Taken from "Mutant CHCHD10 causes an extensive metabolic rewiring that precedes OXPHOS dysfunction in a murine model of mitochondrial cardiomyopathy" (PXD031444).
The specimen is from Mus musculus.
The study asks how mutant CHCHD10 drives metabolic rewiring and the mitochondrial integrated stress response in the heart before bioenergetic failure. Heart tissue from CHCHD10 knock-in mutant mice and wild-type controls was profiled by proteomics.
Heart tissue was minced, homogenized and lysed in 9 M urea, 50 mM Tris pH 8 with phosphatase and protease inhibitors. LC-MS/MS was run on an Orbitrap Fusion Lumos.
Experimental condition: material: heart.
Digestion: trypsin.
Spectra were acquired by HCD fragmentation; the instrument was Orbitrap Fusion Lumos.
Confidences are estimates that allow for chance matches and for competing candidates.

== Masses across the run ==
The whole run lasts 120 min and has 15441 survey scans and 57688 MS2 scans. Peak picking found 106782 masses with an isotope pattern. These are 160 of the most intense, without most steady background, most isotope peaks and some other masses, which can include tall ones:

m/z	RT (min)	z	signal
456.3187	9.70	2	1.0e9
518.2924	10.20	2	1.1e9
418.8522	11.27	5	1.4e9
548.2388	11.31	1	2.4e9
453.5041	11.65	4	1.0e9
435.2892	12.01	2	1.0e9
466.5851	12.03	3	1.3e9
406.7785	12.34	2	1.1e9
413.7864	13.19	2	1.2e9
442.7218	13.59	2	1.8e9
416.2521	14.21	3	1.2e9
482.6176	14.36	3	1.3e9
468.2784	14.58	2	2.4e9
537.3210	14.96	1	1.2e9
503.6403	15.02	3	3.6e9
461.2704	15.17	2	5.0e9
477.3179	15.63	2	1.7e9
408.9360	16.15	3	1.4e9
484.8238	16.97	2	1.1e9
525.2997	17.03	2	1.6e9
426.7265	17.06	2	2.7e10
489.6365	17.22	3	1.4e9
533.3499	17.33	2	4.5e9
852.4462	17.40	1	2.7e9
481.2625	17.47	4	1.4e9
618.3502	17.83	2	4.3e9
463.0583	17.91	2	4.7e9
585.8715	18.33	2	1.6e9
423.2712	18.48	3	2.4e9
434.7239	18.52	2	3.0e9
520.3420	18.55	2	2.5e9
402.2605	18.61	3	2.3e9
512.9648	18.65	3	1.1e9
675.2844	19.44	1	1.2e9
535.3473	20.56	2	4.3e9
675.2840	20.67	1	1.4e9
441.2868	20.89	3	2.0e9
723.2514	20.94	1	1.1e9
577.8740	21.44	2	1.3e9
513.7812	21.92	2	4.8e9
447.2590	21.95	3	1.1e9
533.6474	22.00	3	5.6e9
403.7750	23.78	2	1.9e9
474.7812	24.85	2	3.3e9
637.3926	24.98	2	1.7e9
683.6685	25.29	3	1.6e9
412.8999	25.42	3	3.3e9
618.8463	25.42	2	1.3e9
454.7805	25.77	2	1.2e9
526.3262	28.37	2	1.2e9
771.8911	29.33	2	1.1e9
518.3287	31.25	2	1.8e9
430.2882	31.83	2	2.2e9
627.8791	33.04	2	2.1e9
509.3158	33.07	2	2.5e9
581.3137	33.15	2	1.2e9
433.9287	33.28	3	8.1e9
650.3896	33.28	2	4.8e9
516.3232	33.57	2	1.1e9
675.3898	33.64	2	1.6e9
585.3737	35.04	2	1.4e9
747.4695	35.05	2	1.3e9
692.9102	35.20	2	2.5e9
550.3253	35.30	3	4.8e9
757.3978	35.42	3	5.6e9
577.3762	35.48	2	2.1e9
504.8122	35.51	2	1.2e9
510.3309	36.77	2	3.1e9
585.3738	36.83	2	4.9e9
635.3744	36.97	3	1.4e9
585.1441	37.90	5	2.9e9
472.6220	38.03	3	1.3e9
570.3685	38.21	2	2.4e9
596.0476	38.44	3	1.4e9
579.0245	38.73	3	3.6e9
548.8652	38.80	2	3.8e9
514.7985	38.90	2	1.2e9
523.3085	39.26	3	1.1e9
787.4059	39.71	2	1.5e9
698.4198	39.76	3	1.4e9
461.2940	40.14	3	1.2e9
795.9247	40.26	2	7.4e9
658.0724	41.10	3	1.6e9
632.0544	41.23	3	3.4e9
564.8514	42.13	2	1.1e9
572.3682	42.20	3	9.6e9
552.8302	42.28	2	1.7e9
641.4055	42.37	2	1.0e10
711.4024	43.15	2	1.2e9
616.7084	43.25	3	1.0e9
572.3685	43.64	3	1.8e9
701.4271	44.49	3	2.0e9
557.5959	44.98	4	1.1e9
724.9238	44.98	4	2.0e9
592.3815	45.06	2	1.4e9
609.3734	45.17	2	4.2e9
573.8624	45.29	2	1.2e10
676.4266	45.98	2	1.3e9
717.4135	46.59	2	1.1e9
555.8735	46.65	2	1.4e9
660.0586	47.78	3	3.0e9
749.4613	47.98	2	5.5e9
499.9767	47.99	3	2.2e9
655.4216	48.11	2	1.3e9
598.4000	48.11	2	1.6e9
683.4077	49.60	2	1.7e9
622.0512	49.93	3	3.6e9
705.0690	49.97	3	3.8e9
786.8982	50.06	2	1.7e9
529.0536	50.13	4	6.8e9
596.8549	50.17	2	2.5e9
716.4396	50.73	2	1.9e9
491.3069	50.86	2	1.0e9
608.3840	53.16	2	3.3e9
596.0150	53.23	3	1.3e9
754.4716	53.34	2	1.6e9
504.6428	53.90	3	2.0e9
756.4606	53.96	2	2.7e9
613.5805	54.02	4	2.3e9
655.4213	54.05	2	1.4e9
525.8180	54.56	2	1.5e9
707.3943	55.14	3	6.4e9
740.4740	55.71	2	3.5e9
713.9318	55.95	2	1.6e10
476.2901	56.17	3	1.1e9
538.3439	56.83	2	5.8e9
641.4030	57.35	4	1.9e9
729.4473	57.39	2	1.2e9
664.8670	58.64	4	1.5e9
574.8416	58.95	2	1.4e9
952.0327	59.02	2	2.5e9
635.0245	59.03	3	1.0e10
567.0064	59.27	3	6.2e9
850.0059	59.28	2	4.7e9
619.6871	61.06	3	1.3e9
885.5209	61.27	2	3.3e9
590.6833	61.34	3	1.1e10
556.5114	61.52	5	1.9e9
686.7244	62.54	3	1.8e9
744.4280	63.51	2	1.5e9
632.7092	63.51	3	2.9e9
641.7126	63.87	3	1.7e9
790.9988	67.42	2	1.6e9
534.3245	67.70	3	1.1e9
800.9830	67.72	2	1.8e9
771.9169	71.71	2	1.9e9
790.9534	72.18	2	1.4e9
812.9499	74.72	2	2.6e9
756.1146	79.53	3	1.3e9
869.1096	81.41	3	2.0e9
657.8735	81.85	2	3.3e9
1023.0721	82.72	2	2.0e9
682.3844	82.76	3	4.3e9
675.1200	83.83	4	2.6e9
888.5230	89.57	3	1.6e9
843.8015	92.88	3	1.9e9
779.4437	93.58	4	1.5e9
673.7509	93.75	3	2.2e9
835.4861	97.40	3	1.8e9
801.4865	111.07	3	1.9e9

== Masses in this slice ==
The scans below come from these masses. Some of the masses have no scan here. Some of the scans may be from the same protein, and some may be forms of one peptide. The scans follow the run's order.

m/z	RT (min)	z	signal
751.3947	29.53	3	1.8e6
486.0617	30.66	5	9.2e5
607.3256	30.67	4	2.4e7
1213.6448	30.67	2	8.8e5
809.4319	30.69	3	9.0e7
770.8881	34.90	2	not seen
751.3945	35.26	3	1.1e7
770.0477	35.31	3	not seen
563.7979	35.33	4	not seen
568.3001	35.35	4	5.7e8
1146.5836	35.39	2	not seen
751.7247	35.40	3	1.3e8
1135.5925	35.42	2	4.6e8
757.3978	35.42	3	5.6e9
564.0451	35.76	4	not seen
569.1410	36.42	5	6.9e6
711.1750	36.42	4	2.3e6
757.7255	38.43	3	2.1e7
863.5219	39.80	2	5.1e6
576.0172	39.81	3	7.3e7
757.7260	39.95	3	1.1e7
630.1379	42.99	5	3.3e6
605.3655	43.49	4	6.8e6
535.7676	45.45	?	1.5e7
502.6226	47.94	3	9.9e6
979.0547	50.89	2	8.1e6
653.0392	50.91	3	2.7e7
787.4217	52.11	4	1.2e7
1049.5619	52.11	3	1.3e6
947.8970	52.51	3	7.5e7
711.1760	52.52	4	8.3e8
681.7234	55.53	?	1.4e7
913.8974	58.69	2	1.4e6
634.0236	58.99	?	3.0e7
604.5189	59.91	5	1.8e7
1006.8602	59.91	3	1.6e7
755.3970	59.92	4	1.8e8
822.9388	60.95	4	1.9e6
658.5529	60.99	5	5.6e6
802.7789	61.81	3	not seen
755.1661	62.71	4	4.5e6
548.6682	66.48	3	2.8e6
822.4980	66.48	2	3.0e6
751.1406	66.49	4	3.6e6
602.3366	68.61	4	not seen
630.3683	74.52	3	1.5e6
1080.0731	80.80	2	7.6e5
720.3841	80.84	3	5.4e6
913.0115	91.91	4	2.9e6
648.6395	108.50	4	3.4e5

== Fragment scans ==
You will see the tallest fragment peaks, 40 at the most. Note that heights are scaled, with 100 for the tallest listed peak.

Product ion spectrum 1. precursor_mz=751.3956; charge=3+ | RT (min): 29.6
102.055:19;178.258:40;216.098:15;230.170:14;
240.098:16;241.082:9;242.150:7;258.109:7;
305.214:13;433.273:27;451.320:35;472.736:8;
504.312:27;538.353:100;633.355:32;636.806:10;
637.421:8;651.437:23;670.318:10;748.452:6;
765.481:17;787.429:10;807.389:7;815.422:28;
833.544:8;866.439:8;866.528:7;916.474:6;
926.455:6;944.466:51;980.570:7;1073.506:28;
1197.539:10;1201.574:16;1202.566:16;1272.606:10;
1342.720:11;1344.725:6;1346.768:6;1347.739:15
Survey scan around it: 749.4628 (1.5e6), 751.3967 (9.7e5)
Marked peaks: 451.320 y1+ +K(+304.21); 538.353 y2+ +S; 651.437 y3+ +L; 765.481 y4+ +N; 866.528 y5+ +T; 980.570 y6+ +N; 433.273 b1+ +(+304.21)-Q; 504.312 b2+ +A; 633.355 b3+ +E; 815.422 b5+ +E(-18.01)A; 944.466 b6+ +E; 1073.506 b7+ +E; 1201.574 b8+ +Q; 1272.606 b9+ +A; 748.452 y4-NH3+; 926.455 b6-H2O+; 787.429 a5+; 916.474 a6+; 216.098 internal NT; 240.098 internal EQ-H2O; 241.082 internal EE(-18.01); 258.109 internal EQ; 102.055 imm(E); 305.214 whole tag
Ranked matches:
1. (+304.21)-QAEE(-18.01)AEEQANTNLSK(+304.21) (0.85)

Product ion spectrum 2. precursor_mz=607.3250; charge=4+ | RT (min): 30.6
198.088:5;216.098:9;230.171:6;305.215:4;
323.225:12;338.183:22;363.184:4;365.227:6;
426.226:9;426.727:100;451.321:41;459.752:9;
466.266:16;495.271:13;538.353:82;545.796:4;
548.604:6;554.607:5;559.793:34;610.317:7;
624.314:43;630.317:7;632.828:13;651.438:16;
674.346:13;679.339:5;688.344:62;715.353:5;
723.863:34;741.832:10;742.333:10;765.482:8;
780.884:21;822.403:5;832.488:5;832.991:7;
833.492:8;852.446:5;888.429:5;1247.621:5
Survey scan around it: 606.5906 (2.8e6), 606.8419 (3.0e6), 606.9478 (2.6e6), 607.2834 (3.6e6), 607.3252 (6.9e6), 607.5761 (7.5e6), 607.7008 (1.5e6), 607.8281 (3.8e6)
Against scan 1, the neutral mass is about 174.11 Da heavier. The peaks in common include that scan's y1+, y2+, y3+ and y4+. Moved by the same mass: that scan's b7+ to 1247.621 (b8+ here).
Marked peaks: 451.321 y1+ +K(+304.21); 538.353 y2+ +S; 651.438 y3+ +L; 765.482 y4+ +N; 459.752 b5++; 495.271 b6++ +A; 559.793 b7++ +E; 1247.621 b8+ +E; 624.314 b8++; 688.344 b9++ +Q; 723.863 b10++ +A; 780.884 b11++ +N; 888.429 b13++ +TN; 679.339 b9-H2O++; 715.353 b10-NH3++; 822.403 b12-H2O++; 198.088 internal NT-H2O; 216.098 internal NT; 305.215 whole tag
Ranked matches:
1. (+304.21)-RQAEEAEEQANTNLSK(+304.21) (0.99)

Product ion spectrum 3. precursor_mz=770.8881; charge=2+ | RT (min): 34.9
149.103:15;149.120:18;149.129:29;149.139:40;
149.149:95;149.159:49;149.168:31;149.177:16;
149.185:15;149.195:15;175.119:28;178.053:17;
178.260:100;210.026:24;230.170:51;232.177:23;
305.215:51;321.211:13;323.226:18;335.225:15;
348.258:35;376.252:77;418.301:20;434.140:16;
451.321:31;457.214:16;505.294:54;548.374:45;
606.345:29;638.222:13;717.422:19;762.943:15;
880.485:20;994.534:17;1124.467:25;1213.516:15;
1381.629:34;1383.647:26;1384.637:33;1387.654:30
Marked peaks: -
Ranked matches: no reliable match

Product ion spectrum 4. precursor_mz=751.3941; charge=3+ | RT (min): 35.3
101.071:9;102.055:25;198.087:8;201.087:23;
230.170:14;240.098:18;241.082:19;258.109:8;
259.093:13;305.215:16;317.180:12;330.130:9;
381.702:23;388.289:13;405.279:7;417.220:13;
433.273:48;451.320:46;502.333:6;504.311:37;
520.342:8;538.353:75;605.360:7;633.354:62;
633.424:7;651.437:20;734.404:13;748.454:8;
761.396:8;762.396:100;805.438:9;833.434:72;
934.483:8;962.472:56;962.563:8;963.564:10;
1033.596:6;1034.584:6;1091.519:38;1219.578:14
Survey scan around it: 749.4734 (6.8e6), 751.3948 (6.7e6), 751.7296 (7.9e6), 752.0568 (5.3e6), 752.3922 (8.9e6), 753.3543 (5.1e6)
Same precursor as scan 1, but 6 min later. A modification may sit on another residue here, which would move the fragments between the two sites. Shared peaks include scan 1's b1+, b2+, b3+, y1+, y2+ and y3+.
Marked peaks: 451.320 y1+ +K(+304.21); 538.353 y2+ +S; 651.437 y3+ +L; 962.563 y6+ +NT(-18.01)N; 1033.596 y7+ +A; 433.273 b1+ +(+304.21)-Q; 504.311 b2+ +A; 633.354 b3+ +E; 762.396 b4+ +E; 833.434 b5+ +A; 962.472 b6+ +E; 1091.519 b7+ +E; 1219.578 b8+ +Q; 520.342 y2-H2O+; 633.424 y3-H2O+; 748.454 y4-NH3+; 405.279 a1+; 605.360 a3+; 734.404 a4+; 805.438 a5+; 934.483 a6+; 198.087 internal NT(-18.01); 201.087 internal AE; 240.098 internal EQ-H2O; 241.082 internal EE-H2O; 258.109 internal EQ; 259.093 internal EE; 330.130 internal AEE; 101.071 imm(Q); 102.055 imm(E); 305.215 whole tag
Ranked matches:
1. (+304.21)-QAEEAEEQANT(-18.01)NLSK(+304.21) (0.85)

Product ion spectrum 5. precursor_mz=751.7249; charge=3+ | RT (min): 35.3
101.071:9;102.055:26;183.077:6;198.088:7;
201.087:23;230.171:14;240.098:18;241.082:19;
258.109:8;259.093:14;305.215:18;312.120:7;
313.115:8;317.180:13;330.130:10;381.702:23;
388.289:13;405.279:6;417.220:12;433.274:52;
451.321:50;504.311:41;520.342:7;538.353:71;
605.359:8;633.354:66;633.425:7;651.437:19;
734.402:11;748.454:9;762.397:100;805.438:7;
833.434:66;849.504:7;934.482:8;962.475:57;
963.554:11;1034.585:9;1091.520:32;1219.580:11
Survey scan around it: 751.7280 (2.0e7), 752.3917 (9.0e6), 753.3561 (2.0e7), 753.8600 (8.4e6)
Relative to scan 1, the neutral mass is about 0.99 Da heavier. The peaks in common include that scan's b1+, b2+, b3+, y1+, y2+ and y3+.
Marked peaks: 451.321 y1+ +K(+304.21); 538.353 y2+ +S; 651.437 y3+ +L; 748.454 y4+ +N(-17.03); 849.504 y5+ +T; 963.554 y6+ +N; 1034.585 y7+ +A; 433.274 b1+ +(+304.21)-Q; 504.311 b2+ +A; 633.354 b3+ +E; 762.397 b4+ +E; 833.434 b5+ +A; 962.475 b6+ +E; 1091.520 b7+ +E; 1219.580 b8+ +Q; 520.342 y2-H2O+; 633.425 y3-H2O+; 405.279 a1+; 605.359 a3+; 734.402 a4+; 805.438 a5+; 934.482 a6+; 183.077 internal AE-H2O; 201.087 internal AE; 240.098 internal EQ-H2O; 241.082 internal EE-H2O; 258.109 internal EQ; 259.093 internal EE; 312.120 internal AEE-H2O; 313.115 internal NTN(-17.03); 330.130 internal AEE; 101.071 imm(Q); 102.055 imm(E); 305.215 whole tag
Ranked matches:
1. (+304.21)-QAEEAEEQANTN(-17.03)LSK(+304.21) (0.65)
2. (+304.21)-QAEEAEEQAN(-17.03)TNLSK(+304.21) (0.05)
The peaks do not settle the modification site.

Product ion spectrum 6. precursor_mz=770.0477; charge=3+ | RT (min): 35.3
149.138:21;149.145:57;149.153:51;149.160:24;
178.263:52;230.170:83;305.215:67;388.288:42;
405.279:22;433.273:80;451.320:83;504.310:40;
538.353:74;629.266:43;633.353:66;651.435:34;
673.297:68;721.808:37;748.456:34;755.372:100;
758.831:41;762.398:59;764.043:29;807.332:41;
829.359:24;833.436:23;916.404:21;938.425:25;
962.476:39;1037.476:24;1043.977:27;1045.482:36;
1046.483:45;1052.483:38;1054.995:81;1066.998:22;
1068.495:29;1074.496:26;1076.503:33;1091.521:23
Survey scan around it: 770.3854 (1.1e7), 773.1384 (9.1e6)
Marked peaks: -
Ranked matches: unknown

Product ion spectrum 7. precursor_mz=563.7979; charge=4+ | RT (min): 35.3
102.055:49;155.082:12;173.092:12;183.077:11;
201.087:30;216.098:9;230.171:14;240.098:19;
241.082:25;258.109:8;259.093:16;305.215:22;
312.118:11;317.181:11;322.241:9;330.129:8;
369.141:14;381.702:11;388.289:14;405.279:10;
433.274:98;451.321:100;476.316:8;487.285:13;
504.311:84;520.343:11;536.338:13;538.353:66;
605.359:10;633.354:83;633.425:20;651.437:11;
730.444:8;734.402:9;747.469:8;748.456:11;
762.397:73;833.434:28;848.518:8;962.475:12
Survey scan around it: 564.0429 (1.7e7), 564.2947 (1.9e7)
Same neutral mass as scan 4, at another charge and at about the same time. The peaks in common include that scan's b2+, b3+, b4+, b5+, b6+, y1+, y2+ and y3+.
Marked peaks: 451.321 y1+ +K(+304.21); 538.353 y2+ +S; 651.437 y3+ +L; 848.518 y5+ +T(-18.01)N; 433.274 b1+ +(+304.21)-Q; 504.311 b2+ +A; 633.354 b3+ +E; 762.397 b4+ +E; 833.434 b5+ +A; 962.475 b6+ +E; 520.343 y2-H2O+; 633.425 y3-H2O+; 747.469 y4-H2O+; 748.456 y4-NH3+; 487.285 b2-NH3+; 405.279 a1+; 476.316 a2+; 605.359 a3+; 734.402 a4+; 173.092 internal AE-CO; 183.077 internal AE-H2O; 201.087 internal AE; 240.098 internal EQ-H2O; 241.082 internal EE-H2O; 258.109 internal EQ; 259.093 internal EE; 312.118 internal AEE-H2O; 330.129 internal AEE; 102.055 imm(E); 305.215 whole tag
Ranked matches:
1. (+304.21)-QAEEAEEQANT(-18.01)NLSK(+304.21) (0.50)
2. (+304.21)-QAEEAEE(-18.01)QANTNLSK(+304.21) (0.10)
3. (+304.21)-QAEEAEEQANTNLS(-18.01)K(+304.21) (0.05)
The peaks do not settle the modification site.

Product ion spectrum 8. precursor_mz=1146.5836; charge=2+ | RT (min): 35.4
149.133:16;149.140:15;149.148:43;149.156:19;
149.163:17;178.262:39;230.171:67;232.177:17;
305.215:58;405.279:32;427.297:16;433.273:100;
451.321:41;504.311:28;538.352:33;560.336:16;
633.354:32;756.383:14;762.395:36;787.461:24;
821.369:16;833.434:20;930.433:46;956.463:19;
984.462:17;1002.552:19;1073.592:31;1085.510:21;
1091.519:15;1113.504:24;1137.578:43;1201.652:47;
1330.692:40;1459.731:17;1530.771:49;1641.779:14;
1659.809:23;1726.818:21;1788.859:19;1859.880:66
Marked peaks: -
Ranked matches: no reliable match

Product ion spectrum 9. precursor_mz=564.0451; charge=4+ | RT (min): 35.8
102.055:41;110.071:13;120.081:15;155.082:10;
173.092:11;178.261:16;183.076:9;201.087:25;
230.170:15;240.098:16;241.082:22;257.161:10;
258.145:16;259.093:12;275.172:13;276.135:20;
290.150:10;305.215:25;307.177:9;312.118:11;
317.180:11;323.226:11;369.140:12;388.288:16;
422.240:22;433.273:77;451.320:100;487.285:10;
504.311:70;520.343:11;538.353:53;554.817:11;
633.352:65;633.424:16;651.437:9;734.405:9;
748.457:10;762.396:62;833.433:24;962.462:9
Marked peaks: 451.320 y1+ +K(+304.21); 538.353 y2+ +S; 651.437 y3+ +L; 748.457 y4+ +N(-17.03); 433.273 b1+ +(+304.21)-Q; 504.311 b2+ +A; 633.352 b3+ +E; 762.396 b4+ +E; 833.433 b5+ +A; 520.343 y2-H2O+; 633.424 y3-H2O+; 487.285 b2-NH3+; 734.405 a4+; 173.092 internal AE-CO; 183.076 internal AE-H2O; 201.087 internal AE; 241.082 internal EE-H2O; 259.093 internal EE; 102.055 imm(E); 305.215 whole tag
Ranked matches:
1. (+304.21)-QAEEAEEQANTN(-17.03)LSK(+304.21) (0.40)
2. (+304.21)-QAEEAEEQAN(-17.03)TNLSK(+304.21) (0.20)
3. (+304.21)-QAEEAEEQ(-17.03)ANTNLSK(+304.21) (0.10)
The peaks do not settle the modification site.

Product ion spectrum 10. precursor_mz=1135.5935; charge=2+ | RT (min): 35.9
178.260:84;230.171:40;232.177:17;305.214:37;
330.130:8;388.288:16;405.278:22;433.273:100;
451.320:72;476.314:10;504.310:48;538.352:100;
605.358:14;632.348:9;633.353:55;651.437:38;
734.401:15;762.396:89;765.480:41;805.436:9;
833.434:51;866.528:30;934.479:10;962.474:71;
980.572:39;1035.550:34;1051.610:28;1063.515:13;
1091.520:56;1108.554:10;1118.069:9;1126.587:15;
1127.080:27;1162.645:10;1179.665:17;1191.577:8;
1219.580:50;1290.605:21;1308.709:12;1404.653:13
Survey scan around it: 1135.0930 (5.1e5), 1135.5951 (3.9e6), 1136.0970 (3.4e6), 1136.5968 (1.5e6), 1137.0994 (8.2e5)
Relative to scan 1, this peptide measures about 18.01 Da heavier. Shared peaks include scan 1's b2+, b3+, y1+, y2+, y3+, y4+, y5+ and y6+. Shifted by that mass: scan 1's b5+ to 833.434, b6+ to 962.474, b7+ to 1091.520, b8+ to 1219.580, b9+ to 1290.605.
Marked peaks: 451.320 y1+ +K(+304.21); 538.352 y2+ +S; 651.437 y3+ +L; 765.480 y4+ +N; 866.528 y5+ +T; 980.572 y6+ +N; 1051.610 y7+ +A; 1179.665 y8+ +Q; 1308.709 y9+ +E; 433.273 b1+ +(+304.21)-Q; 504.310 b2+ +A; 633.353 b3+ +E; 762.396 b4+ +E; 833.434 b5+ +A; 962.474 b6+ +E; 1091.520 b7+ +E; 1219.580 b8+ +Q; 1290.605 b9+ +A; 1404.653 b10+ +N; 1162.645 y8-NH3+; 405.278 a1+; 476.314 a2+; 605.358 a3+; 734.401 a4+; 805.436 a5+; 934.479 a6+; 1191.577 a8+; 1126.587 p-H2O++; 1127.080 p-NH3++; 330.130 internal AEE; 305.214 whole tag
Ranked matches:
1. (+304.21)-QAEEAEEQANTNLSK(+304.21) (0.99)

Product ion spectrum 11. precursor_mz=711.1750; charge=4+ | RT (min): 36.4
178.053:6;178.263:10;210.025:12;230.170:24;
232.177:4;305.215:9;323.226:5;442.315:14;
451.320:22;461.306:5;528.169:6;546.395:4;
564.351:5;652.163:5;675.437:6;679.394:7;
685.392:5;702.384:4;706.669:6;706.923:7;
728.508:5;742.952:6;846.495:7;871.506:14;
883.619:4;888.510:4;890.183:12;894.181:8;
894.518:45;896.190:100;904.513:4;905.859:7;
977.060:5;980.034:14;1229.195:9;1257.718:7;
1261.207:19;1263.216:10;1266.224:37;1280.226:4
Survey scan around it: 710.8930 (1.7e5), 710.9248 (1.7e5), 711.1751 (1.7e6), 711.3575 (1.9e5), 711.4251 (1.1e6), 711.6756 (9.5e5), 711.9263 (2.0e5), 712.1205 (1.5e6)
Marked peaks: 451.320 y1+ +K(+304.21); 883.619 y2+ +K(+304.21); 442.315 y2++; 564.351 y4++ +ED; 679.394 y6++ +TE; 742.952 b7++; 980.034 b11++; 706.669 p-H2O++++; 706.923 p-NH3++++; 305.215 whole tag
Ranked matches:
1. (+304.21)-IK(+304.21)ELTYQTEEDK(+304.21)K(+304.21) (0.90)

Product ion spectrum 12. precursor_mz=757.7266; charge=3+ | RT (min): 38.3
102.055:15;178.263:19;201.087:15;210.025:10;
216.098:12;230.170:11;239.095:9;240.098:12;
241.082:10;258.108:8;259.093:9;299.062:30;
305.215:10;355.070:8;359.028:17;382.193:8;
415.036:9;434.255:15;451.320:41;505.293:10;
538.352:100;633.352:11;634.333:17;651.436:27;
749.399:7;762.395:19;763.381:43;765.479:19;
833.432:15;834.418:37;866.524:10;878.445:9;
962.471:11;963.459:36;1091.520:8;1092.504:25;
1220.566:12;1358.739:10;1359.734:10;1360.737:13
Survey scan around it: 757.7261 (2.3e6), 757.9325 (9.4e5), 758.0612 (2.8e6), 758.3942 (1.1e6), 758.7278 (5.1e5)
Relative to scan 10, this peptide measures about 0.99 Da heavier. Shared peaks include scan 10's y1+, y2+, y3+, y4+ and y5+. Shifted by that mass: scan 10's b1+ to 434.255, b2+ to 505.293, b3+ to 634.333, b4+ to 763.381, b5+ to 834.418.
Marked peaks: 451.320 y1+ +K(+304.21); 538.352 y2+ +S; 651.436 y3+ +L; 765.479 y4+ +N; 866.524 y5+ +T; 434.255 b1+ +(+304.21)-Q(+0.98); 505.293 b2+ +A; 634.333 b3+ +E; 763.381 b4+ +E; 834.418 b5+ +A; 963.459 b6+ +E; 1092.504 b7+ +E; 1220.566 b8+ +Q; 201.087 internal AE; 216.098 internal NT; 240.098 internal EQ-H2O; 241.082 internal EE-H2O; 258.108 internal EQ; 259.093 internal EE; 102.055 imm(E); 305.215 whole tag
Ranked matches:
1. (+304.21)-Q(+0.98)AEEAEEQANTNLSK(+304.21) (0.99)

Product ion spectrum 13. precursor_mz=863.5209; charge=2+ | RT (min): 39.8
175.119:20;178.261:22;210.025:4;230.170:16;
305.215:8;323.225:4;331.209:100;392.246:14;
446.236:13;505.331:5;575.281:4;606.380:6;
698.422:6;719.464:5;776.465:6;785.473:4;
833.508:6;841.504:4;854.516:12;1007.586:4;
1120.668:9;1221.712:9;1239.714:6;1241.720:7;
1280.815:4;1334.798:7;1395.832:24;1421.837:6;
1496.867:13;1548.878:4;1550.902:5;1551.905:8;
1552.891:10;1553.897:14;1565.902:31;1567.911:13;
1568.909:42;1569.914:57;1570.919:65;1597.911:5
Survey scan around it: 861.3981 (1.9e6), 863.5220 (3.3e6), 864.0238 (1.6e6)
Marked peaks: 175.119 y1+ +R; 331.209 y3+ +GV; 446.236 y4+ +D; 575.281 y5+ +E; 1007.586 y6+ +K(+304.21); 1120.668 y7+ +L; 1221.712 y8+ +T; 1334.798 y9+ +I; 392.246 b1+ +(+304.21)-S; 505.331 b2+ +I; 606.380 b3+ +T; 719.464 b4+ +L; 1280.815 b6+ +K(+304.21)E; 1395.832 b7+ +D; 698.422 b7++; 776.465 b9++ +GV; 854.516 p-H2O++; 305.215 whole tag
Ranked matches:
1. (+304.21)-SITLK(+304.21)EDGVR (0.99)

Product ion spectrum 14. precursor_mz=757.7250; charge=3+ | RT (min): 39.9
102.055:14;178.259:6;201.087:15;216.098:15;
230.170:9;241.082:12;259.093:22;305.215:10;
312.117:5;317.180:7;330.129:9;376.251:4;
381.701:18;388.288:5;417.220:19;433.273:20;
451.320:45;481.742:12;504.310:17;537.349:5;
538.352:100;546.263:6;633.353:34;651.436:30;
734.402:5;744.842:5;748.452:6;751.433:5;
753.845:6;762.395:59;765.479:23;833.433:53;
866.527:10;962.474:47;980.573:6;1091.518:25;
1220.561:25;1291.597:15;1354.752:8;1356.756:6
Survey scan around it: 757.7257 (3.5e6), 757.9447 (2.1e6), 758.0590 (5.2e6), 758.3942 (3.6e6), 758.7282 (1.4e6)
Same precursor as scan 12, but 2 min later. A modification may sit on another residue here, which would move the fragments between the two sites. Shared peaks include that scan's b8+, y1+, y2+, y3+, y4+ and y5+.
Marked peaks: 451.320 y1+ +K(+304.21); 538.352 y2+ +S; 651.436 y3+ +L; 765.479 y4+ +N; 866.527 y5+ +T; 980.573 y6+ +N; 433.273 b1+ +(+304.21)-Q; 504.310 b2+ +A; 633.353 b3+ +E; 762.395 b4+ +E; 833.433 b5+ +A; 962.474 b6+ +E; 1091.518 b7+ +E; 1220.561 b8+ +Q(+0.98); 1291.597 b9+ +A; 748.452 y4-NH3+; 734.402 a4+; 201.087 internal AE; 216.098 internal NT; 241.082 internal EE-H2O; 259.093 internal EE; 312.117 internal AEE-H2O; 330.129 internal AEE; 102.055 imm(E); 305.215 whole tag
Ranked matches:
1. (+304.21)-QAEEAEEQ(+0.98)ANTNLSK(+304.21) (0.99)

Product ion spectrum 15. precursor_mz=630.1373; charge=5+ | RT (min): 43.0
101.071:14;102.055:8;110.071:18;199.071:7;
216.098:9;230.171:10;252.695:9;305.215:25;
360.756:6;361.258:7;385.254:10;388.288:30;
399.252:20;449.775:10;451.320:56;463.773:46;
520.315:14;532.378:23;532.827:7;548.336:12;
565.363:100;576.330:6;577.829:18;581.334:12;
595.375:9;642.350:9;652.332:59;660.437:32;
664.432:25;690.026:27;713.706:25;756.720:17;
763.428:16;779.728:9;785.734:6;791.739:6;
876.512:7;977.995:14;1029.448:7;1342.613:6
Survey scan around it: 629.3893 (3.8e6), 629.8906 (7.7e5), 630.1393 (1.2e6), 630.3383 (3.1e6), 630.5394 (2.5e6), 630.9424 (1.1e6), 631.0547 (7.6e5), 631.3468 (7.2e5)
Marked peaks: 451.320 y1+ +K(+304.21); 565.363 y2+ +N; 664.432 y3+ +V; 532.378 b2+ +(+304.21)-KV; 660.437 b3+ +Q; 399.252 b4++ +H; 463.773 b5++ +E; 520.315 b6++ +L; 577.829 b7++ +D; 642.350 b8++ +E; 977.995 b14++; 652.332 b14+++; 690.026 b15+++ +I; 713.706 b16+++ +A; 756.720 b17+++ +E; 785.734 b18+++ +S; 548.336 y2-NH3+; 216.098 internal SQ; 101.071 imm(Q); 102.055 imm(E); 110.071 imm(H); 305.215 whole tag
Ranked matches:
1. (+304.21)-KVQHELDEAEERADIAESQVNK(+304.21) (0.70)
2. K(+304.21)VQHELDEAEERADIAESQVNK(+304.21) (0.25)
The peaks do not settle the modification site.

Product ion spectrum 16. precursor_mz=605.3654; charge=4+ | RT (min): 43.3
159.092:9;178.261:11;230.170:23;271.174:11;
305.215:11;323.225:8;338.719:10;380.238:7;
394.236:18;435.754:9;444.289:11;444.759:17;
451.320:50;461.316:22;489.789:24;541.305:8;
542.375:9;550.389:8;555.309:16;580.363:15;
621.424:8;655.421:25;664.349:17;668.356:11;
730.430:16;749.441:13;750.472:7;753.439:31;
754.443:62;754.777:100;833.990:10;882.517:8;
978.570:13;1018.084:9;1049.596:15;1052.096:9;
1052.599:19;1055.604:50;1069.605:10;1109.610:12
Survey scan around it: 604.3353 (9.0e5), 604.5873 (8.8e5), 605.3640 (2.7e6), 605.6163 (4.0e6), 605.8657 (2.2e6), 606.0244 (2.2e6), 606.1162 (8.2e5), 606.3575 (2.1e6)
Marked peaks: 451.320 y1+ +K(+304.21); 542.375 y4++ +SLK(+304.21); 833.990 y9++; 882.517 y10++ +P; 461.316 b1+ +(+304.21)-R; 655.421 b3+ +PP; 978.570 b6+ +PPE; 489.789 b6++; 1109.610 b7+ +M; 555.309 b7++; 668.356 b9++ +PE; 271.174 b2-NH3++; 305.215 whole tag
Ranked matches:
1. (+304.21)-RPPPPEMPESLK(+304.21)K(+304.21) (0.99)

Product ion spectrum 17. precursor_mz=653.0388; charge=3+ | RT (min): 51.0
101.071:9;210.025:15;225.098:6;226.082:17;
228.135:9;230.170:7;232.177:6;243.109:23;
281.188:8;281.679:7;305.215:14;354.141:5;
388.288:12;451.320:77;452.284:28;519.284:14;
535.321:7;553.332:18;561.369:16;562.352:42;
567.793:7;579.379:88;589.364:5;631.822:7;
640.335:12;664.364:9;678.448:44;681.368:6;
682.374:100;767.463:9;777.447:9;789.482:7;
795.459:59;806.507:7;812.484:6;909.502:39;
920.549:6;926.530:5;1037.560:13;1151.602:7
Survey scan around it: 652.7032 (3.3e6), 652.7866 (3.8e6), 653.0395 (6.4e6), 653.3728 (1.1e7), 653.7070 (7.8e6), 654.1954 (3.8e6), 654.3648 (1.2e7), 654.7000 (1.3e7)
Marked peaks: 451.320 y1+ +K(+304.21); 678.448 y3+ +LN; 806.507 y5+ +GA; 920.549 y6+ +N; 1037.560 b7+; 1151.602 b8+ +N; 789.482 y5-NH3+; 243.109 internal NGA; 101.071 imm(Q); 305.215 whole tag
Ranked matches:
1. (+304.21)-QSVGDFVNGALNK(+304.21) (0.85)

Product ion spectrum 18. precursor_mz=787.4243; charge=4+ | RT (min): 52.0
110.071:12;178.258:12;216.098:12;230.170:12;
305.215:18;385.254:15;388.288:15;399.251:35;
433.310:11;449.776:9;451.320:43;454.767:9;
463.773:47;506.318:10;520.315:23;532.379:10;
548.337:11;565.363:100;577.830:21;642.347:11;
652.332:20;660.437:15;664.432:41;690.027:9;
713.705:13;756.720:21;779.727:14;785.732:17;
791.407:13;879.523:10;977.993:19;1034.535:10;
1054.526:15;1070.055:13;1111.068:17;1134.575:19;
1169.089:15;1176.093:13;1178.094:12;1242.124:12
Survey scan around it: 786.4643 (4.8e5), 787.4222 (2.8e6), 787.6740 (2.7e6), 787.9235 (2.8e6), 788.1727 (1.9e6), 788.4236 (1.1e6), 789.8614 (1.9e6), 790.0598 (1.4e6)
Marked peaks: 451.320 y1+ +K(+304.21); 565.363 y2+ +N; 664.432 y3+ +V; 879.523 y5+ +SQ; 1054.526 y16++; 1111.068 y17++ +L; 433.310 b1+ +(+304.21)-K; 532.379 b2+ +V; 660.437 b3+ +Q; 399.251 b4++ +H; 463.773 b5++ +E; 520.315 b6++ +L; 577.830 b7++ +D; 642.347 b8++ +E; 977.993 b14++; 652.332 b14+++; 1034.535 b15++ +I; 690.027 b15+++; 1070.055 b16++ +A; 713.705 b16+++; 1134.575 b17++ +E; 756.720 b17+++; 1178.094 b18++ +S; 785.732 b18+++; 1242.124 b19++ +Q; 548.337 y2-NH3+; 454.767 b5-H2O++; 1169.089 b18-H2O++; 216.098 internal SQ; 110.071 imm(H); 305.215 whole tag
Ranked matches:
1. (+304.21)-KVQHELDEAEERADIAESQVNK(+304.21) (0.80)
2. K(+304.21)VQHELDEAEERADIAESQVNK(+304.21) (0.20)
The peaks do not settle the modification site.

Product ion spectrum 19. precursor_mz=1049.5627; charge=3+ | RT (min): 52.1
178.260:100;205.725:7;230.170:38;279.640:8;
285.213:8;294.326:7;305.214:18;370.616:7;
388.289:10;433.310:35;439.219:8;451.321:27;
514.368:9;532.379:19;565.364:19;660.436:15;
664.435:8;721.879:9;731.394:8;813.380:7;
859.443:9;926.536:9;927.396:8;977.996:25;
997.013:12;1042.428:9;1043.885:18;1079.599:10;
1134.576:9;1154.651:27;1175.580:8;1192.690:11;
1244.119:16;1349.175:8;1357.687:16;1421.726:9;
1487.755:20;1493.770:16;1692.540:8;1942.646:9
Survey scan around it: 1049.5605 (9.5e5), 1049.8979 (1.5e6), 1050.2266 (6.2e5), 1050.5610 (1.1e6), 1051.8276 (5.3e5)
Marked peaks: 451.321 y1+ +K(+304.21); 565.364 y2+ +N; 664.435 y3+ +V; 1079.599 y7+; 1192.690 y8+ +I; 997.013 y15++; 1175.580 y18++ +ELD; 1244.119 y19++ +H; 1357.687 y21++ +VQ; 532.379 b2+ +K(+304.21)V; 660.436 b3+ +Q; 926.536 b5+ +HE; 1154.651 b7+ +LD; 977.996 b14++; 1134.576 b17++ +IAE; 433.310 y1-H2O+; 1349.175 y21-NH3++; 514.368 b2-H2O+; 1043.885 p-NH3+++; 305.214 whole tag
Ranked matches:
1. K(+304.21)VQHELDEAEERADIAESQVNK(+304.21) (0.70)
2. (+304.21)-KVQHELDEAEERADIAESQVNK(+304.21) (0.25)
The peaks do not settle the modification site.

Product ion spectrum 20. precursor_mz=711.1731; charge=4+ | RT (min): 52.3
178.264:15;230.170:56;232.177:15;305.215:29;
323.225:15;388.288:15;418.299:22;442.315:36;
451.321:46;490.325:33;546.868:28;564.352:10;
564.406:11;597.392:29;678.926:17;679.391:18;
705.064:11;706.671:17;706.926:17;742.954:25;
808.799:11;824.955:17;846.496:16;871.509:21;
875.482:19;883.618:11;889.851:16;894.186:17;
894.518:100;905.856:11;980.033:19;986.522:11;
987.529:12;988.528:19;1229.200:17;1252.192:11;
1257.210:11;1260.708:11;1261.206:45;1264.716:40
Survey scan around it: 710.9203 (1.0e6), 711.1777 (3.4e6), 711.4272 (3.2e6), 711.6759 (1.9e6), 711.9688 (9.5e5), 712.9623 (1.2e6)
Same precursor as scan 11, but 16 min later. Recurring here: that scan's b7++, b11++, y1+, y2+, y2++, y4++ and y6++.
Marked peaks: 451.321 y1+ +K(+304.21); 883.618 y2+ +K(+304.21); 442.315 y2++; 564.352 y4++ +ED; 679.391 y6++ +TE; 824.955 y8++ +YQ; 875.482 y9++ +T; 808.799 y12+++ +K(+304.21)EL; 418.299 b1+ +(+304.21)-I; 490.325 b3++ +K(+304.21)E; 546.868 b4++ +L; 597.392 b5++ +T; 678.926 b6++ +Y; 742.954 b7++ +Q; 980.033 b11++; 706.671 p-H2O++++; 305.215 whole tag; 706.926 p-H2O++++ isotope
Ranked matches:
1. (+304.21)-IK(+304.21)ELTYQTEEDK(+304.21)K(+304.21) (0.99)

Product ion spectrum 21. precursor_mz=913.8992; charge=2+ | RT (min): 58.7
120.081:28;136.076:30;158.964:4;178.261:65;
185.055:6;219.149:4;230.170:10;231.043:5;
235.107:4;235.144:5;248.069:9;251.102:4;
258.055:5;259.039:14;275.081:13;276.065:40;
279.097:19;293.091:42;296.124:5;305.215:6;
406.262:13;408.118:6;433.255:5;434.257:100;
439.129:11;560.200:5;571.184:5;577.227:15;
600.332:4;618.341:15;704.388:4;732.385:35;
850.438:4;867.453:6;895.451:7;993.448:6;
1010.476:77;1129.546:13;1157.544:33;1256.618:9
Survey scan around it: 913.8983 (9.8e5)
Marked peaks: 293.091 y2+ +C(+57.02)N; 408.118 y3+ +D; 571.184 y4+ +Y; 434.257 b1+ +(+304.21)-E; 618.341 b3+ +PS; 732.385 b4+ +N; 895.451 b5+ +Y; 1010.476 b6+ +D; 1157.544 b7+ +F; 1256.618 b8+ +V; 275.081 y2-H2O+; 276.065 y2-NH3+; 600.332 b3-H2O+; 993.448 b6-NH3+; 406.262 a1+; 704.388 a4+; 867.453 a5+; 1129.546 a7+; 251.102 internal YD-CO; 279.097 internal YD; 439.129 internal YDC(+57.02); 577.227 internal PSNYD; 120.081 imm(F); 136.076 imm(Y); 305.215 whole tag
Ranked matches:
1. (+304.21)-EPSNYDFVYDC(+57.02)N (0.99)

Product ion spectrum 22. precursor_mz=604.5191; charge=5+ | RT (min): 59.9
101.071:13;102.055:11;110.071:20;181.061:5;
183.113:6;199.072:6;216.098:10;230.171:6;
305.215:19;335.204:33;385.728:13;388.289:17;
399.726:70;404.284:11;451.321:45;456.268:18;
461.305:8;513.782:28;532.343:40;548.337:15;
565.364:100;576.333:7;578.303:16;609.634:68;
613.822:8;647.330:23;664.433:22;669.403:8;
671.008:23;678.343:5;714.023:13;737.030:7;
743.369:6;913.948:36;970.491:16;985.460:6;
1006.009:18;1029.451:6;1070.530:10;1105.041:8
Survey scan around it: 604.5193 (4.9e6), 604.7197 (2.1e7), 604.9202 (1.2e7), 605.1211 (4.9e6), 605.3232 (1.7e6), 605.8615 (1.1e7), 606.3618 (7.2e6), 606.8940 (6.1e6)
Marked peaks: 451.321 y1+ +K(+304.21); 565.364 y2+ +N; 664.433 y3+ +V; 404.284 b1+ +(+304.21)-V; 532.343 b2+ +Q; 669.403 b3+ +H; 335.204 b3++; 399.726 b4++ +E; 456.268 b5++ +L; 513.782 b6++ +D; 578.303 b7++ +E; 613.822 b8++ +A; 678.343 b9++ +E; 913.948 b13++; 609.634 b13+++; 970.491 b14++ +I; 647.330 b14+++; 1006.009 b15++ +A; 671.008 b15+++; 1070.530 b16++ +E; 714.023 b16+++; 548.337 y2-NH3+; 1105.041 b17-H2O++; 216.098 internal SQ; 101.071 imm(Q); 102.055 imm(E); 110.071 imm(H); 305.215 whole tag
Ranked matches:
1. (+304.21)-VQHELDEAEERADIAESQVNK(+304.21) (0.99)

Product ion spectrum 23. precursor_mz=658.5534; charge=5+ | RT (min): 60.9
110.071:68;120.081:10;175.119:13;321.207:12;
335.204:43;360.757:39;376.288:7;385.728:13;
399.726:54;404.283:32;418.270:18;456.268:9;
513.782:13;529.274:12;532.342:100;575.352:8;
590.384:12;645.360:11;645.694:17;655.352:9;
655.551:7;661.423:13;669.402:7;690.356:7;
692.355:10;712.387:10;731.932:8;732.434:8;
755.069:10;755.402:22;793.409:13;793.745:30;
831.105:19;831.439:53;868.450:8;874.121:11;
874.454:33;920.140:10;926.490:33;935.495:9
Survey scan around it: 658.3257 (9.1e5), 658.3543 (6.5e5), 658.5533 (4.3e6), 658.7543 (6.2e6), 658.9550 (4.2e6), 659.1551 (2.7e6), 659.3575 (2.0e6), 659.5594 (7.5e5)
Compared with scan 22, this peptide measures about 270.17 Da heavier. Shared peaks include scan 22's b1+, b2+, b3+, b3++, b4++, b5++ and b6++.
Marked peaks: 175.119 y1+ +R; 360.757 y3++ +K(+304.21)L; 418.270 y4++ +N(+0.98); 575.352 y7++ +SQV; 731.932 y10++ +IAE; 645.360 y14+++; 755.069 y17+++ +EAE; 793.409 y18+++ +D; 831.105 y19+++ +L; 874.121 y20+++ +E; 404.283 b1+ +(+304.21)-V; 532.342 b2+ +Q; 669.402 b3+ +H; 335.204 b3++; 399.726 b4++ +E; 456.268 b5++ +L; 513.782 b6++ +D; 376.288 a1+; 661.423 internal N(+0.98)K(+304.21)L; 110.071 imm(H); 645.694 y14+++ isotope; 732.434 y10++ isotope; 755.402 y17+++ isotope; 793.745 y18+++ isotope; 831.439 y19+++ isotope; 874.454 y20+++ isotope
Ranked matches:
1. (+304.21)-VQHELDEAEERADIAESQVN(+0.98)K(+304.21)LR (0.90)
2. (+304.21)-VQHELDEAEERADIAESQ(+0.98)VNK(+304.21)LR (0.05)
The peaks do not settle the modification site.

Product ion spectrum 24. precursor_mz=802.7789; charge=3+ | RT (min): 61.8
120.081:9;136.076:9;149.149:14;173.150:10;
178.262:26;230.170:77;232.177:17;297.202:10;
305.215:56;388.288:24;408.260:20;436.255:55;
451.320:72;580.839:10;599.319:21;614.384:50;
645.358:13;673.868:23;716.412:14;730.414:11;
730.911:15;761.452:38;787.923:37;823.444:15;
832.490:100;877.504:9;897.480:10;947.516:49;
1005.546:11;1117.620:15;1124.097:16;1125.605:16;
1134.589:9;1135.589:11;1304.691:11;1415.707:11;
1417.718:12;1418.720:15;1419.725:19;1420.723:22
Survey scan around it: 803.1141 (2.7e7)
Marked peaks: 451.320 y1+ +K(+304.21); 614.384 y2+ +Y; 761.452 y3+ +F; 832.490 y4+ +A; 947.516 y5+ +N(+0.98); 1117.620 y7+ +GL; 436.255 b1+ +(+304.21)-M; 599.319 b2+ +Y; 580.839 b4++ +K(+304.21)E; 645.358 b5++ +E; 673.868 b6++ +G; 730.414 b7++ +L; 787.923 b8++ +N(+0.98); 823.444 b9++ +A; 408.260 a1+; 120.081 imm(F); 136.076 imm(Y); 305.215 whole tag; 730.911 b7++ isotope
Ranked matches:
1. (+304.21)-MYK(+304.21)EEGLN(+0.98)AFYK(+304.21) (0.99)

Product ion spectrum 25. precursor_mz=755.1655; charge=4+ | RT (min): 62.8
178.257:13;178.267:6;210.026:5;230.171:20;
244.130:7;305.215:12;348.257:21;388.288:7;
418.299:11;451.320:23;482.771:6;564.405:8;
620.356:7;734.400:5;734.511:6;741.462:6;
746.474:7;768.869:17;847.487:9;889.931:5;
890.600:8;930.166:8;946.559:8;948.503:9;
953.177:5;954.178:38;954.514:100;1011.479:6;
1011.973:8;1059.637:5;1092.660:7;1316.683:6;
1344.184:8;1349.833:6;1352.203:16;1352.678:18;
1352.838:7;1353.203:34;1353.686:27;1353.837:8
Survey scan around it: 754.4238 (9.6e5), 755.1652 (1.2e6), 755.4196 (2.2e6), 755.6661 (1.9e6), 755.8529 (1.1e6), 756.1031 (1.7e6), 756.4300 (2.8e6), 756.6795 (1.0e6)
Marked peaks: 451.320 y1+ +K(+304.21); 741.462 y7++; 418.299 b1+ +(+304.21)-L; 482.771 b5++; 768.869 b10++; 889.931 b12++ +LE; 1011.479 b14++ +EN; 305.215 whole tag; 1011.973 b14++ isotope
Ranked matches:
1. (+304.21)-LC(+57.02)MVRPC(+57.02)EADLEENIK(+304.21)K(+304.21) (0.90)
Further peaks fit a co-eluting peptide: (+304.21)-LSDGVAVLK(+304.21), 2+, precursor 755.48. Ions: 564.405 y2+; 620.356 b3+; 734.511 y4+; 847.487 b6+; 890.600 y6+; 946.559 b7+; 1059.637 b8+; 1092.660 y8+

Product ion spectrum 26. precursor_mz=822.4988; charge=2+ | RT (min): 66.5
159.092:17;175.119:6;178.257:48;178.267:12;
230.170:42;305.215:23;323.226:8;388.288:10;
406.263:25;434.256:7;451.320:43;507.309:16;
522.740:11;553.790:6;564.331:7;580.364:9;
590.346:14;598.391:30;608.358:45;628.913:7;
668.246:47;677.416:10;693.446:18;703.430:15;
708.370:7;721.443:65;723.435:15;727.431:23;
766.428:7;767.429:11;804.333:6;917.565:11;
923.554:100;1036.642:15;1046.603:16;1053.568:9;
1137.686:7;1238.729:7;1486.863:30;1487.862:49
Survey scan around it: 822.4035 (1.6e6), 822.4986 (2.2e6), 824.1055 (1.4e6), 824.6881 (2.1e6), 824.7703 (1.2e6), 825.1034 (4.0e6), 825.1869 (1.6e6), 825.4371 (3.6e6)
Marked peaks: 451.320 y1+ +K(+304.21); 598.391 y2+ +F; 727.431 y3+ +E; 923.554 y5+ +PV; 1036.642 y6+ +L; 1137.686 y7+ +T; 1238.729 y8+ +T; 406.263 b1+ +(+304.21)-T; 507.309 b2+ +T; 608.358 b3+ +T; 721.443 b4+ +L; 917.565 b6+ +PV; 1046.603 b7+ +E; 590.346 b3-H2O+; 703.430 b4-H2O+; 580.364 a3+; 693.446 a4+; 305.215 whole tag
Ranked matches:
1. (+304.21)-TTTLPVEFK(+304.21) (0.99)

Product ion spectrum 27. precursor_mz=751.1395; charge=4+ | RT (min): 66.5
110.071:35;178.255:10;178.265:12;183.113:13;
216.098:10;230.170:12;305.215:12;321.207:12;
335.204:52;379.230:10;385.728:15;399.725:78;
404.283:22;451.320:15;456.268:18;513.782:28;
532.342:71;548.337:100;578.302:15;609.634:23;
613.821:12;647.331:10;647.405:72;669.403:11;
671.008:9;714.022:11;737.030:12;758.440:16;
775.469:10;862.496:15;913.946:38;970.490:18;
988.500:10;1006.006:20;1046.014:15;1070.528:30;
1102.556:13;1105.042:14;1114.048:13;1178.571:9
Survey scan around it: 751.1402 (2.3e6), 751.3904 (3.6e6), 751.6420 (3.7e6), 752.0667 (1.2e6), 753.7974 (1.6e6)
Against scan 22, this peptide measures about 17.03 Da lighter. The peaks in common include that scan's b13+++, b14++, b14+++, b15++, b15+++, b16++, b16+++ and y1+. Shifted by that mass: scan 22's y2+ to 548.337, y3+ to 647.405.
Marked peaks: 451.320 y1+ +K(+304.21); 548.337 y2+ +N(-17.03); 647.405 y3+ +V; 775.469 y4+ +Q; 862.496 y5+ +S; 988.500 y15++; 1046.014 y16++ +D; 1102.556 y17++ +L; 404.283 b1+ +(+304.21)-V; 532.342 b2+ +Q; 669.403 b3+ +H; 335.204 b3++; 399.725 b4++ +E; 456.268 b5++ +L; 513.782 b6++ +D; 578.302 b7++ +E; 613.821 b8++ +A; 913.946 b13++; 609.634 b13+++; 970.490 b14++ +I; 647.331 b14+++; 1006.006 b15++ +A; 671.008 b15+++; 1070.528 b16++ +E; 714.022 b16+++; 1114.048 b17++ +S; 758.440 y4-NH3+; 1105.042 b17-H2O++; 216.098 internal SQ; 110.071 imm(H); 305.215 whole tag
Ranked matches:
1. (+304.21)-VQHELDEAEERADIAESQVN(-17.03)K(+304.21) (0.75)

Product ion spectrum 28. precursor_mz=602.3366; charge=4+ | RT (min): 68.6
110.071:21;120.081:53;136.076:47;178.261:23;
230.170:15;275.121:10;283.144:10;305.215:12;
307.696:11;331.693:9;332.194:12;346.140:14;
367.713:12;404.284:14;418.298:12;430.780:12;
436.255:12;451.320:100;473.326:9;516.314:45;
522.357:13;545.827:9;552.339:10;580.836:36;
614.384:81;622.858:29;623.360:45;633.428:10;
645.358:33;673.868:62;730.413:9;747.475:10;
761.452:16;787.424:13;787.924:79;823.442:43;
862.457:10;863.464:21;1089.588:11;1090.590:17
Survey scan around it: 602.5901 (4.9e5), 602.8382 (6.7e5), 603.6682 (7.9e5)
Same neutral mass as scan 24, at another charge, but 7 min later. Recurring here: that scan's b5++, b6++, b7++, b8++, b9++, y1+, y2+ and y3+.
Marked peaks: 451.320 y1+ +K(+304.21); 614.384 y2+ +Y; 307.696 y2++; 761.452 y3+ +F; 436.255 b1+ +(+304.21)-M; 516.314 b3++ +YK(+304.21); 580.836 b4++ +E; 645.358 b5++ +E; 673.868 b6++ +G; 730.413 b7++ +L; 787.924 b8++ +N(+0.98); 823.442 b9++ +A; 120.081 imm(F); 136.076 imm(Y); 305.215 whole tag
Ranked matches:
1. (+304.21)-MYK(+304.21)EEGLN(+0.98)AFYK(+304.21) (0.95)

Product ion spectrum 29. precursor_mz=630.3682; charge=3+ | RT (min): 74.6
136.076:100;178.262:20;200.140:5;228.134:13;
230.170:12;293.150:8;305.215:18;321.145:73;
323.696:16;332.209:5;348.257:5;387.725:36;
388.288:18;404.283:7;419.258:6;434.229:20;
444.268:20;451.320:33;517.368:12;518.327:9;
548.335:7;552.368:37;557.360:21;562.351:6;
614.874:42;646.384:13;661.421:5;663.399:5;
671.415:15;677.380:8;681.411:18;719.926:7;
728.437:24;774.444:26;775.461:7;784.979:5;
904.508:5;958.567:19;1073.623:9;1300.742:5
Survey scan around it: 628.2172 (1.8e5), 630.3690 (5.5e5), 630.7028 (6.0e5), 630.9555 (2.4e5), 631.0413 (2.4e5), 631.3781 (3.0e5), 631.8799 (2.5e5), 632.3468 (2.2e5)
Marked peaks: -
Ranked matches: none found

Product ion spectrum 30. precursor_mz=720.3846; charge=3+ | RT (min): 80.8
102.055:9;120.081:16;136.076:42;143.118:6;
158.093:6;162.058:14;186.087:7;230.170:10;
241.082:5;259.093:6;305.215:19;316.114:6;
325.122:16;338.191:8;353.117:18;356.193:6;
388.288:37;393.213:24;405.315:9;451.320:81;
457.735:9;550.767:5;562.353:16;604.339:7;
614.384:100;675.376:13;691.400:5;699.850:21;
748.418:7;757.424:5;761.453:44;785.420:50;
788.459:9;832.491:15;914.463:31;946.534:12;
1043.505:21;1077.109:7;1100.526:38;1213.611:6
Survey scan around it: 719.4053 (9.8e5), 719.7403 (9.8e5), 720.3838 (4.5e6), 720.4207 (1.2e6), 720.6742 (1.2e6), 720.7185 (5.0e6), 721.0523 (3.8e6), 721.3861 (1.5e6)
Against scan 24, this peptide measures about 247.18 Da lighter. The peaks in common include scan 24's y1+, y2+, y3+ and y4+. Shifted by that mass, divided by the ion's charge: that scan's b9++ to 699.850.
Marked peaks: 451.320 y1+ +K(+304.21); 614.384 y2+ +Y; 761.453 y3+ +F; 832.491 y4+ +A; 946.534 y5+ +N; 785.420 b3+ +(+304.21)-M(+15.99)YK(+42.01); 393.213 b3++; 914.463 b4+ +E; 457.735 b4++; 1043.505 b5+ +E; 1100.526 b6+ +G; 550.767 b6++; 1213.611 b7+ +L; 699.850 b9++ +NA; 757.424 a3+; 158.093 internal NA-CO; 186.087 internal NA; 241.082 internal EE-H2O; 259.093 internal EE; 316.114 internal EEG; 356.193 internal GLNA; 102.055 imm(E); 120.081 imm(F); 136.076 imm(Y); 143.118 imm(K(ac)); 305.215 whole tag
Ranked matches:
1. (+304.21)-M(+15.99)YK(+42.01)EEGLNAFYK(+304.21) (0.90)

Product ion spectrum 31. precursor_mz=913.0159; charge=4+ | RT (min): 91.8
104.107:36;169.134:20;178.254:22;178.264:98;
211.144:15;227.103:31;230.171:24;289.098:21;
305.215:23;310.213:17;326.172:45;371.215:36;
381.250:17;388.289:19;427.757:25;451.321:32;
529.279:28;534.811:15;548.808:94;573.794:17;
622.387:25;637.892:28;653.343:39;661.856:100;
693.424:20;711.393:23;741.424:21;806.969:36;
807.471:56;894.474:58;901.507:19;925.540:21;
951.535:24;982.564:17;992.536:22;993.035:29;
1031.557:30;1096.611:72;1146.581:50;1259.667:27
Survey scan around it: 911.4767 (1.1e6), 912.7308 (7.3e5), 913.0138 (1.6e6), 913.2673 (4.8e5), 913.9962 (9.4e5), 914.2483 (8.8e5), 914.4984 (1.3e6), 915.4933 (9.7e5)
Marked peaks: -
Ranked matches: no peptide assigned

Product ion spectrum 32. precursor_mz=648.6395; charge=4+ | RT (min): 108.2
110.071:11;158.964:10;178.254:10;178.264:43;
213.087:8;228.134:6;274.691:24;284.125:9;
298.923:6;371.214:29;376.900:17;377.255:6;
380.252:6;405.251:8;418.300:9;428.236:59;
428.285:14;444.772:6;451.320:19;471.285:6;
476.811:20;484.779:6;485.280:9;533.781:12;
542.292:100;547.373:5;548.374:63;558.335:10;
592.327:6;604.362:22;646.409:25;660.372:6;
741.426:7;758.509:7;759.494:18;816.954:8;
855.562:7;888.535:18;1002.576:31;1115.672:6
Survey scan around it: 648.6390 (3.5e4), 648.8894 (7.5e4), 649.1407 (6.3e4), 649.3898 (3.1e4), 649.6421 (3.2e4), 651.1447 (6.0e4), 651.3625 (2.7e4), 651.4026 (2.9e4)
Marked peaks: 451.320 y1+ +K(+304.21); 548.374 y2+ +P; 274.691 y2++; 758.509 y4+ +PI; 855.562 y5+ +P; 428.285 y5++; 476.811 y6++ +P; 418.300 b1+ +(+304.21)-L; 646.409 b3+ +LD; 759.494 b4+ +L; 888.535 b5+ +E; 1002.576 b6+ +N; 1115.672 b7+ +I; 284.125 internal PDA; 405.251 internal PPPI
Ranked matches:
1. (+304.21)-LLDLENIQIPDAPPPIPK(+304.21) (0.99)

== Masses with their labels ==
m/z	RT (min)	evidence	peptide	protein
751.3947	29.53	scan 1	(+304.21)-QAEE(-18.01)AEEQANTNLSK(+304.21)	Myh6 (or a close relative)
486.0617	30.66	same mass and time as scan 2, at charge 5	(+304.21)-RQAEEAEEQANTNLSK(+304.21)	Myh6 (or a close relative)
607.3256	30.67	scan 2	(+304.21)-RQAEEAEEQANTNLSK(+304.21)	Myh6 (or a close relative)
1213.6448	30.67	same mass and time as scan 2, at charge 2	(+304.21)-RQAEEAEEQANTNLSK(+304.21)	Myh6 (or a close relative)
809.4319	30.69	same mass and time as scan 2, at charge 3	(+304.21)-RQAEEAEEQANTNLSK(+304.21)	Myh6 (or a close relative)
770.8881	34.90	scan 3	no label	-
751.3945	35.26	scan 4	(+304.21)-QAEEAEEQANT(-18.01)NLSK(+304.21)	Myh6 (or a close relative)
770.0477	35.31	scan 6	no label	-
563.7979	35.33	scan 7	(+304.21)-QAEEAEEQANT(-18.01)NLSK(+304.21) (uncertain)	Myh6 (or a close relative), if the peptide is right
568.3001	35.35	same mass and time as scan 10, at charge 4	(+304.21)-QAEEAEEQANTNLSK(+304.21)	Myh6 (or a close relative)
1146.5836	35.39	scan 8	no label	-
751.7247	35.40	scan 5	(+304.21)-QAEEAEEQANTN(-17.03)LSK(+304.21) (uncertain)	Myh6 (or a close relative), if the peptide is right
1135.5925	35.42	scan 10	(+304.21)-QAEEAEEQANTNLSK(+304.21)	Myh6 (or a close relative)
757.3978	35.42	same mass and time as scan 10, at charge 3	(+304.21)-QAEEAEEQANTNLSK(+304.21)	Myh6 (or a close relative)
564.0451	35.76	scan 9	(+304.21)-QAEEAEEQANTN(-17.03)LSK(+304.21) (only a guess)	Myh6 (or a close relative), if the peptide is right
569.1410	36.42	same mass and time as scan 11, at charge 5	(+304.21)-IK(+304.21)ELTYQTEEDK(+304.21)K(+304.21)	Myh6
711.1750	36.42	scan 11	(+304.21)-IK(+304.21)ELTYQTEEDK(+304.21)K(+304.21)	Myh6
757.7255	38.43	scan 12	(+304.21)-Q(+0.98)AEEAEEQANTNLSK(+304.21)	Myh6 (or a close relative)
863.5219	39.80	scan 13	(+304.21)-SITLK(+304.21)EDGVR	Slc25a3
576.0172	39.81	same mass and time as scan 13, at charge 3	(+304.21)-SITLK(+304.21)EDGVR	Slc25a3
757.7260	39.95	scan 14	(+304.21)-QAEEAEEQ(+0.98)ANTNLSK(+304.21)	Myh6 (or a close relative)
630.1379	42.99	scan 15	(+304.21)-KVQHELDEAEERADIAESQVNK(+304.21) (site uncertain)	Myh6 (or a close relative)
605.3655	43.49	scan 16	(+304.21)-RPPPPEMPESLK(+304.21)K(+304.21)	Slc25a3
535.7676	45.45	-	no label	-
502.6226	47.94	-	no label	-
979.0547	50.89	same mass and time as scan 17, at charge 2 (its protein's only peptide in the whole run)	(+304.21)-QSVGDFVNGALNK(+304.21)	Arhgap11a (rests on one peptide)
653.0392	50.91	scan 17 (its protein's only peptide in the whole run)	(+304.21)-QSVGDFVNGALNK(+304.21)	Arhgap11a (rests on one peptide)
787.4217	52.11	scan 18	(+304.21)-KVQHELDEAEERADIAESQVNK(+304.21) (site uncertain)	Myh6 (or a close relative)
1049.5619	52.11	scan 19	K(+304.21)VQHELDEAEERADIAESQVNK(+304.21) (site uncertain)	Myh6 (or a close relative)
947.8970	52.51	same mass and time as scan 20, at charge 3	(+304.21)-IK(+304.21)ELTYQTEEDK(+304.21)K(+304.21)	Myh6
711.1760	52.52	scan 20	(+304.21)-IK(+304.21)ELTYQTEEDK(+304.21)K(+304.21)	Myh6
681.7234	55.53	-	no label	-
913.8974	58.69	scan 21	(+304.21)-EPSNYDFVYDC(+57.02)N	Elmo1
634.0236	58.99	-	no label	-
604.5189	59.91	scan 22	(+304.21)-VQHELDEAEERADIAESQVNK(+304.21)	Myh6 (or a close relative)
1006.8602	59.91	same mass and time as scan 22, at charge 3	(+304.21)-VQHELDEAEERADIAESQVNK(+304.21)	Myh6 (or a close relative)
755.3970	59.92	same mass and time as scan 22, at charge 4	(+304.21)-VQHELDEAEERADIAESQVNK(+304.21)	Myh6 (or a close relative)
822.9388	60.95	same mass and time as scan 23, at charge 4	(+304.21)-VQHELDEAEERADIAESQVN(+0.98)K(+304.21)LR (site uncertain)	Myh6 (or a close relative)
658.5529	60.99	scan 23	(+304.21)-VQHELDEAEERADIAESQVN(+0.98)K(+304.21)LR (site uncertain)	Myh6 (or a close relative)
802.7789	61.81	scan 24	(+304.21)-MYK(+304.21)EEGLN(+0.98)AFYK(+304.21)	Slc25a3
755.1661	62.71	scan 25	(+304.21)-LC(+57.02)MVRPC(+57.02)EADLEENIK(+304.21)K(+304.21)	Ccn2
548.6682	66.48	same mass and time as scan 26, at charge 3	(+304.21)-TTTLPVEFK(+304.21)	Ccn2
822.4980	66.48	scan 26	(+304.21)-TTTLPVEFK(+304.21)	Ccn2
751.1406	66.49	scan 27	(+304.21)-VQHELDEAEERADIAESQVN(-17.03)K(+304.21) (uncertain)	Myh6 (or a close relative), if the peptide is right
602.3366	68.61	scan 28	(+304.21)-MYK(+304.21)EEGLN(+0.98)AFYK(+304.21)	Slc25a3
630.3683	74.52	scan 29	no label	-
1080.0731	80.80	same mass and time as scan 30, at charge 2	(+304.21)-M(+15.99)YK(+42.01)EEGLNAFYK(+304.21)	Slc25a3
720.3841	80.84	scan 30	(+304.21)-M(+15.99)YK(+42.01)EEGLNAFYK(+304.21)	Slc25a3
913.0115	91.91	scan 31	no label	-
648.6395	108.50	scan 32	(+304.21)-LLDLENIQIPDAPPPIPK(+304.21)	Elmo1

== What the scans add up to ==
- Scans 1, 2, 4, 10, 11, 12, 14, 15, 18, 19, 20, 22 and 23: 6 peptides of Myosin-6 (Myh6, Q02566). These scans cover residues 1849-1861, 1882-1897 and 1900-1923 of its 1938 residues. 5 of the peptides could also come from a close relative. Scans 5, 7, 9 and 27 may belong here too.
- Scans 13, 16, 24, 28 and 30: 3 peptides of Solute carrier family 25 member 3 (Slc25a3, Q8VEM8). These scans cover residues 103-112, 202-213 and 339-351 of its 357 residues.
- Scans 21 and 32: 2 peptides of Engulfment and cell motility protein 1 (Elmo1, Q8BPU7). These scans cover residues 698-727 of its 727 residues.
- Scans 25 and 26: 2 peptides of CCN family member 2 (Ccn2, P29268). These scans cover residues 235-251 and 297-305 of its 348 residues.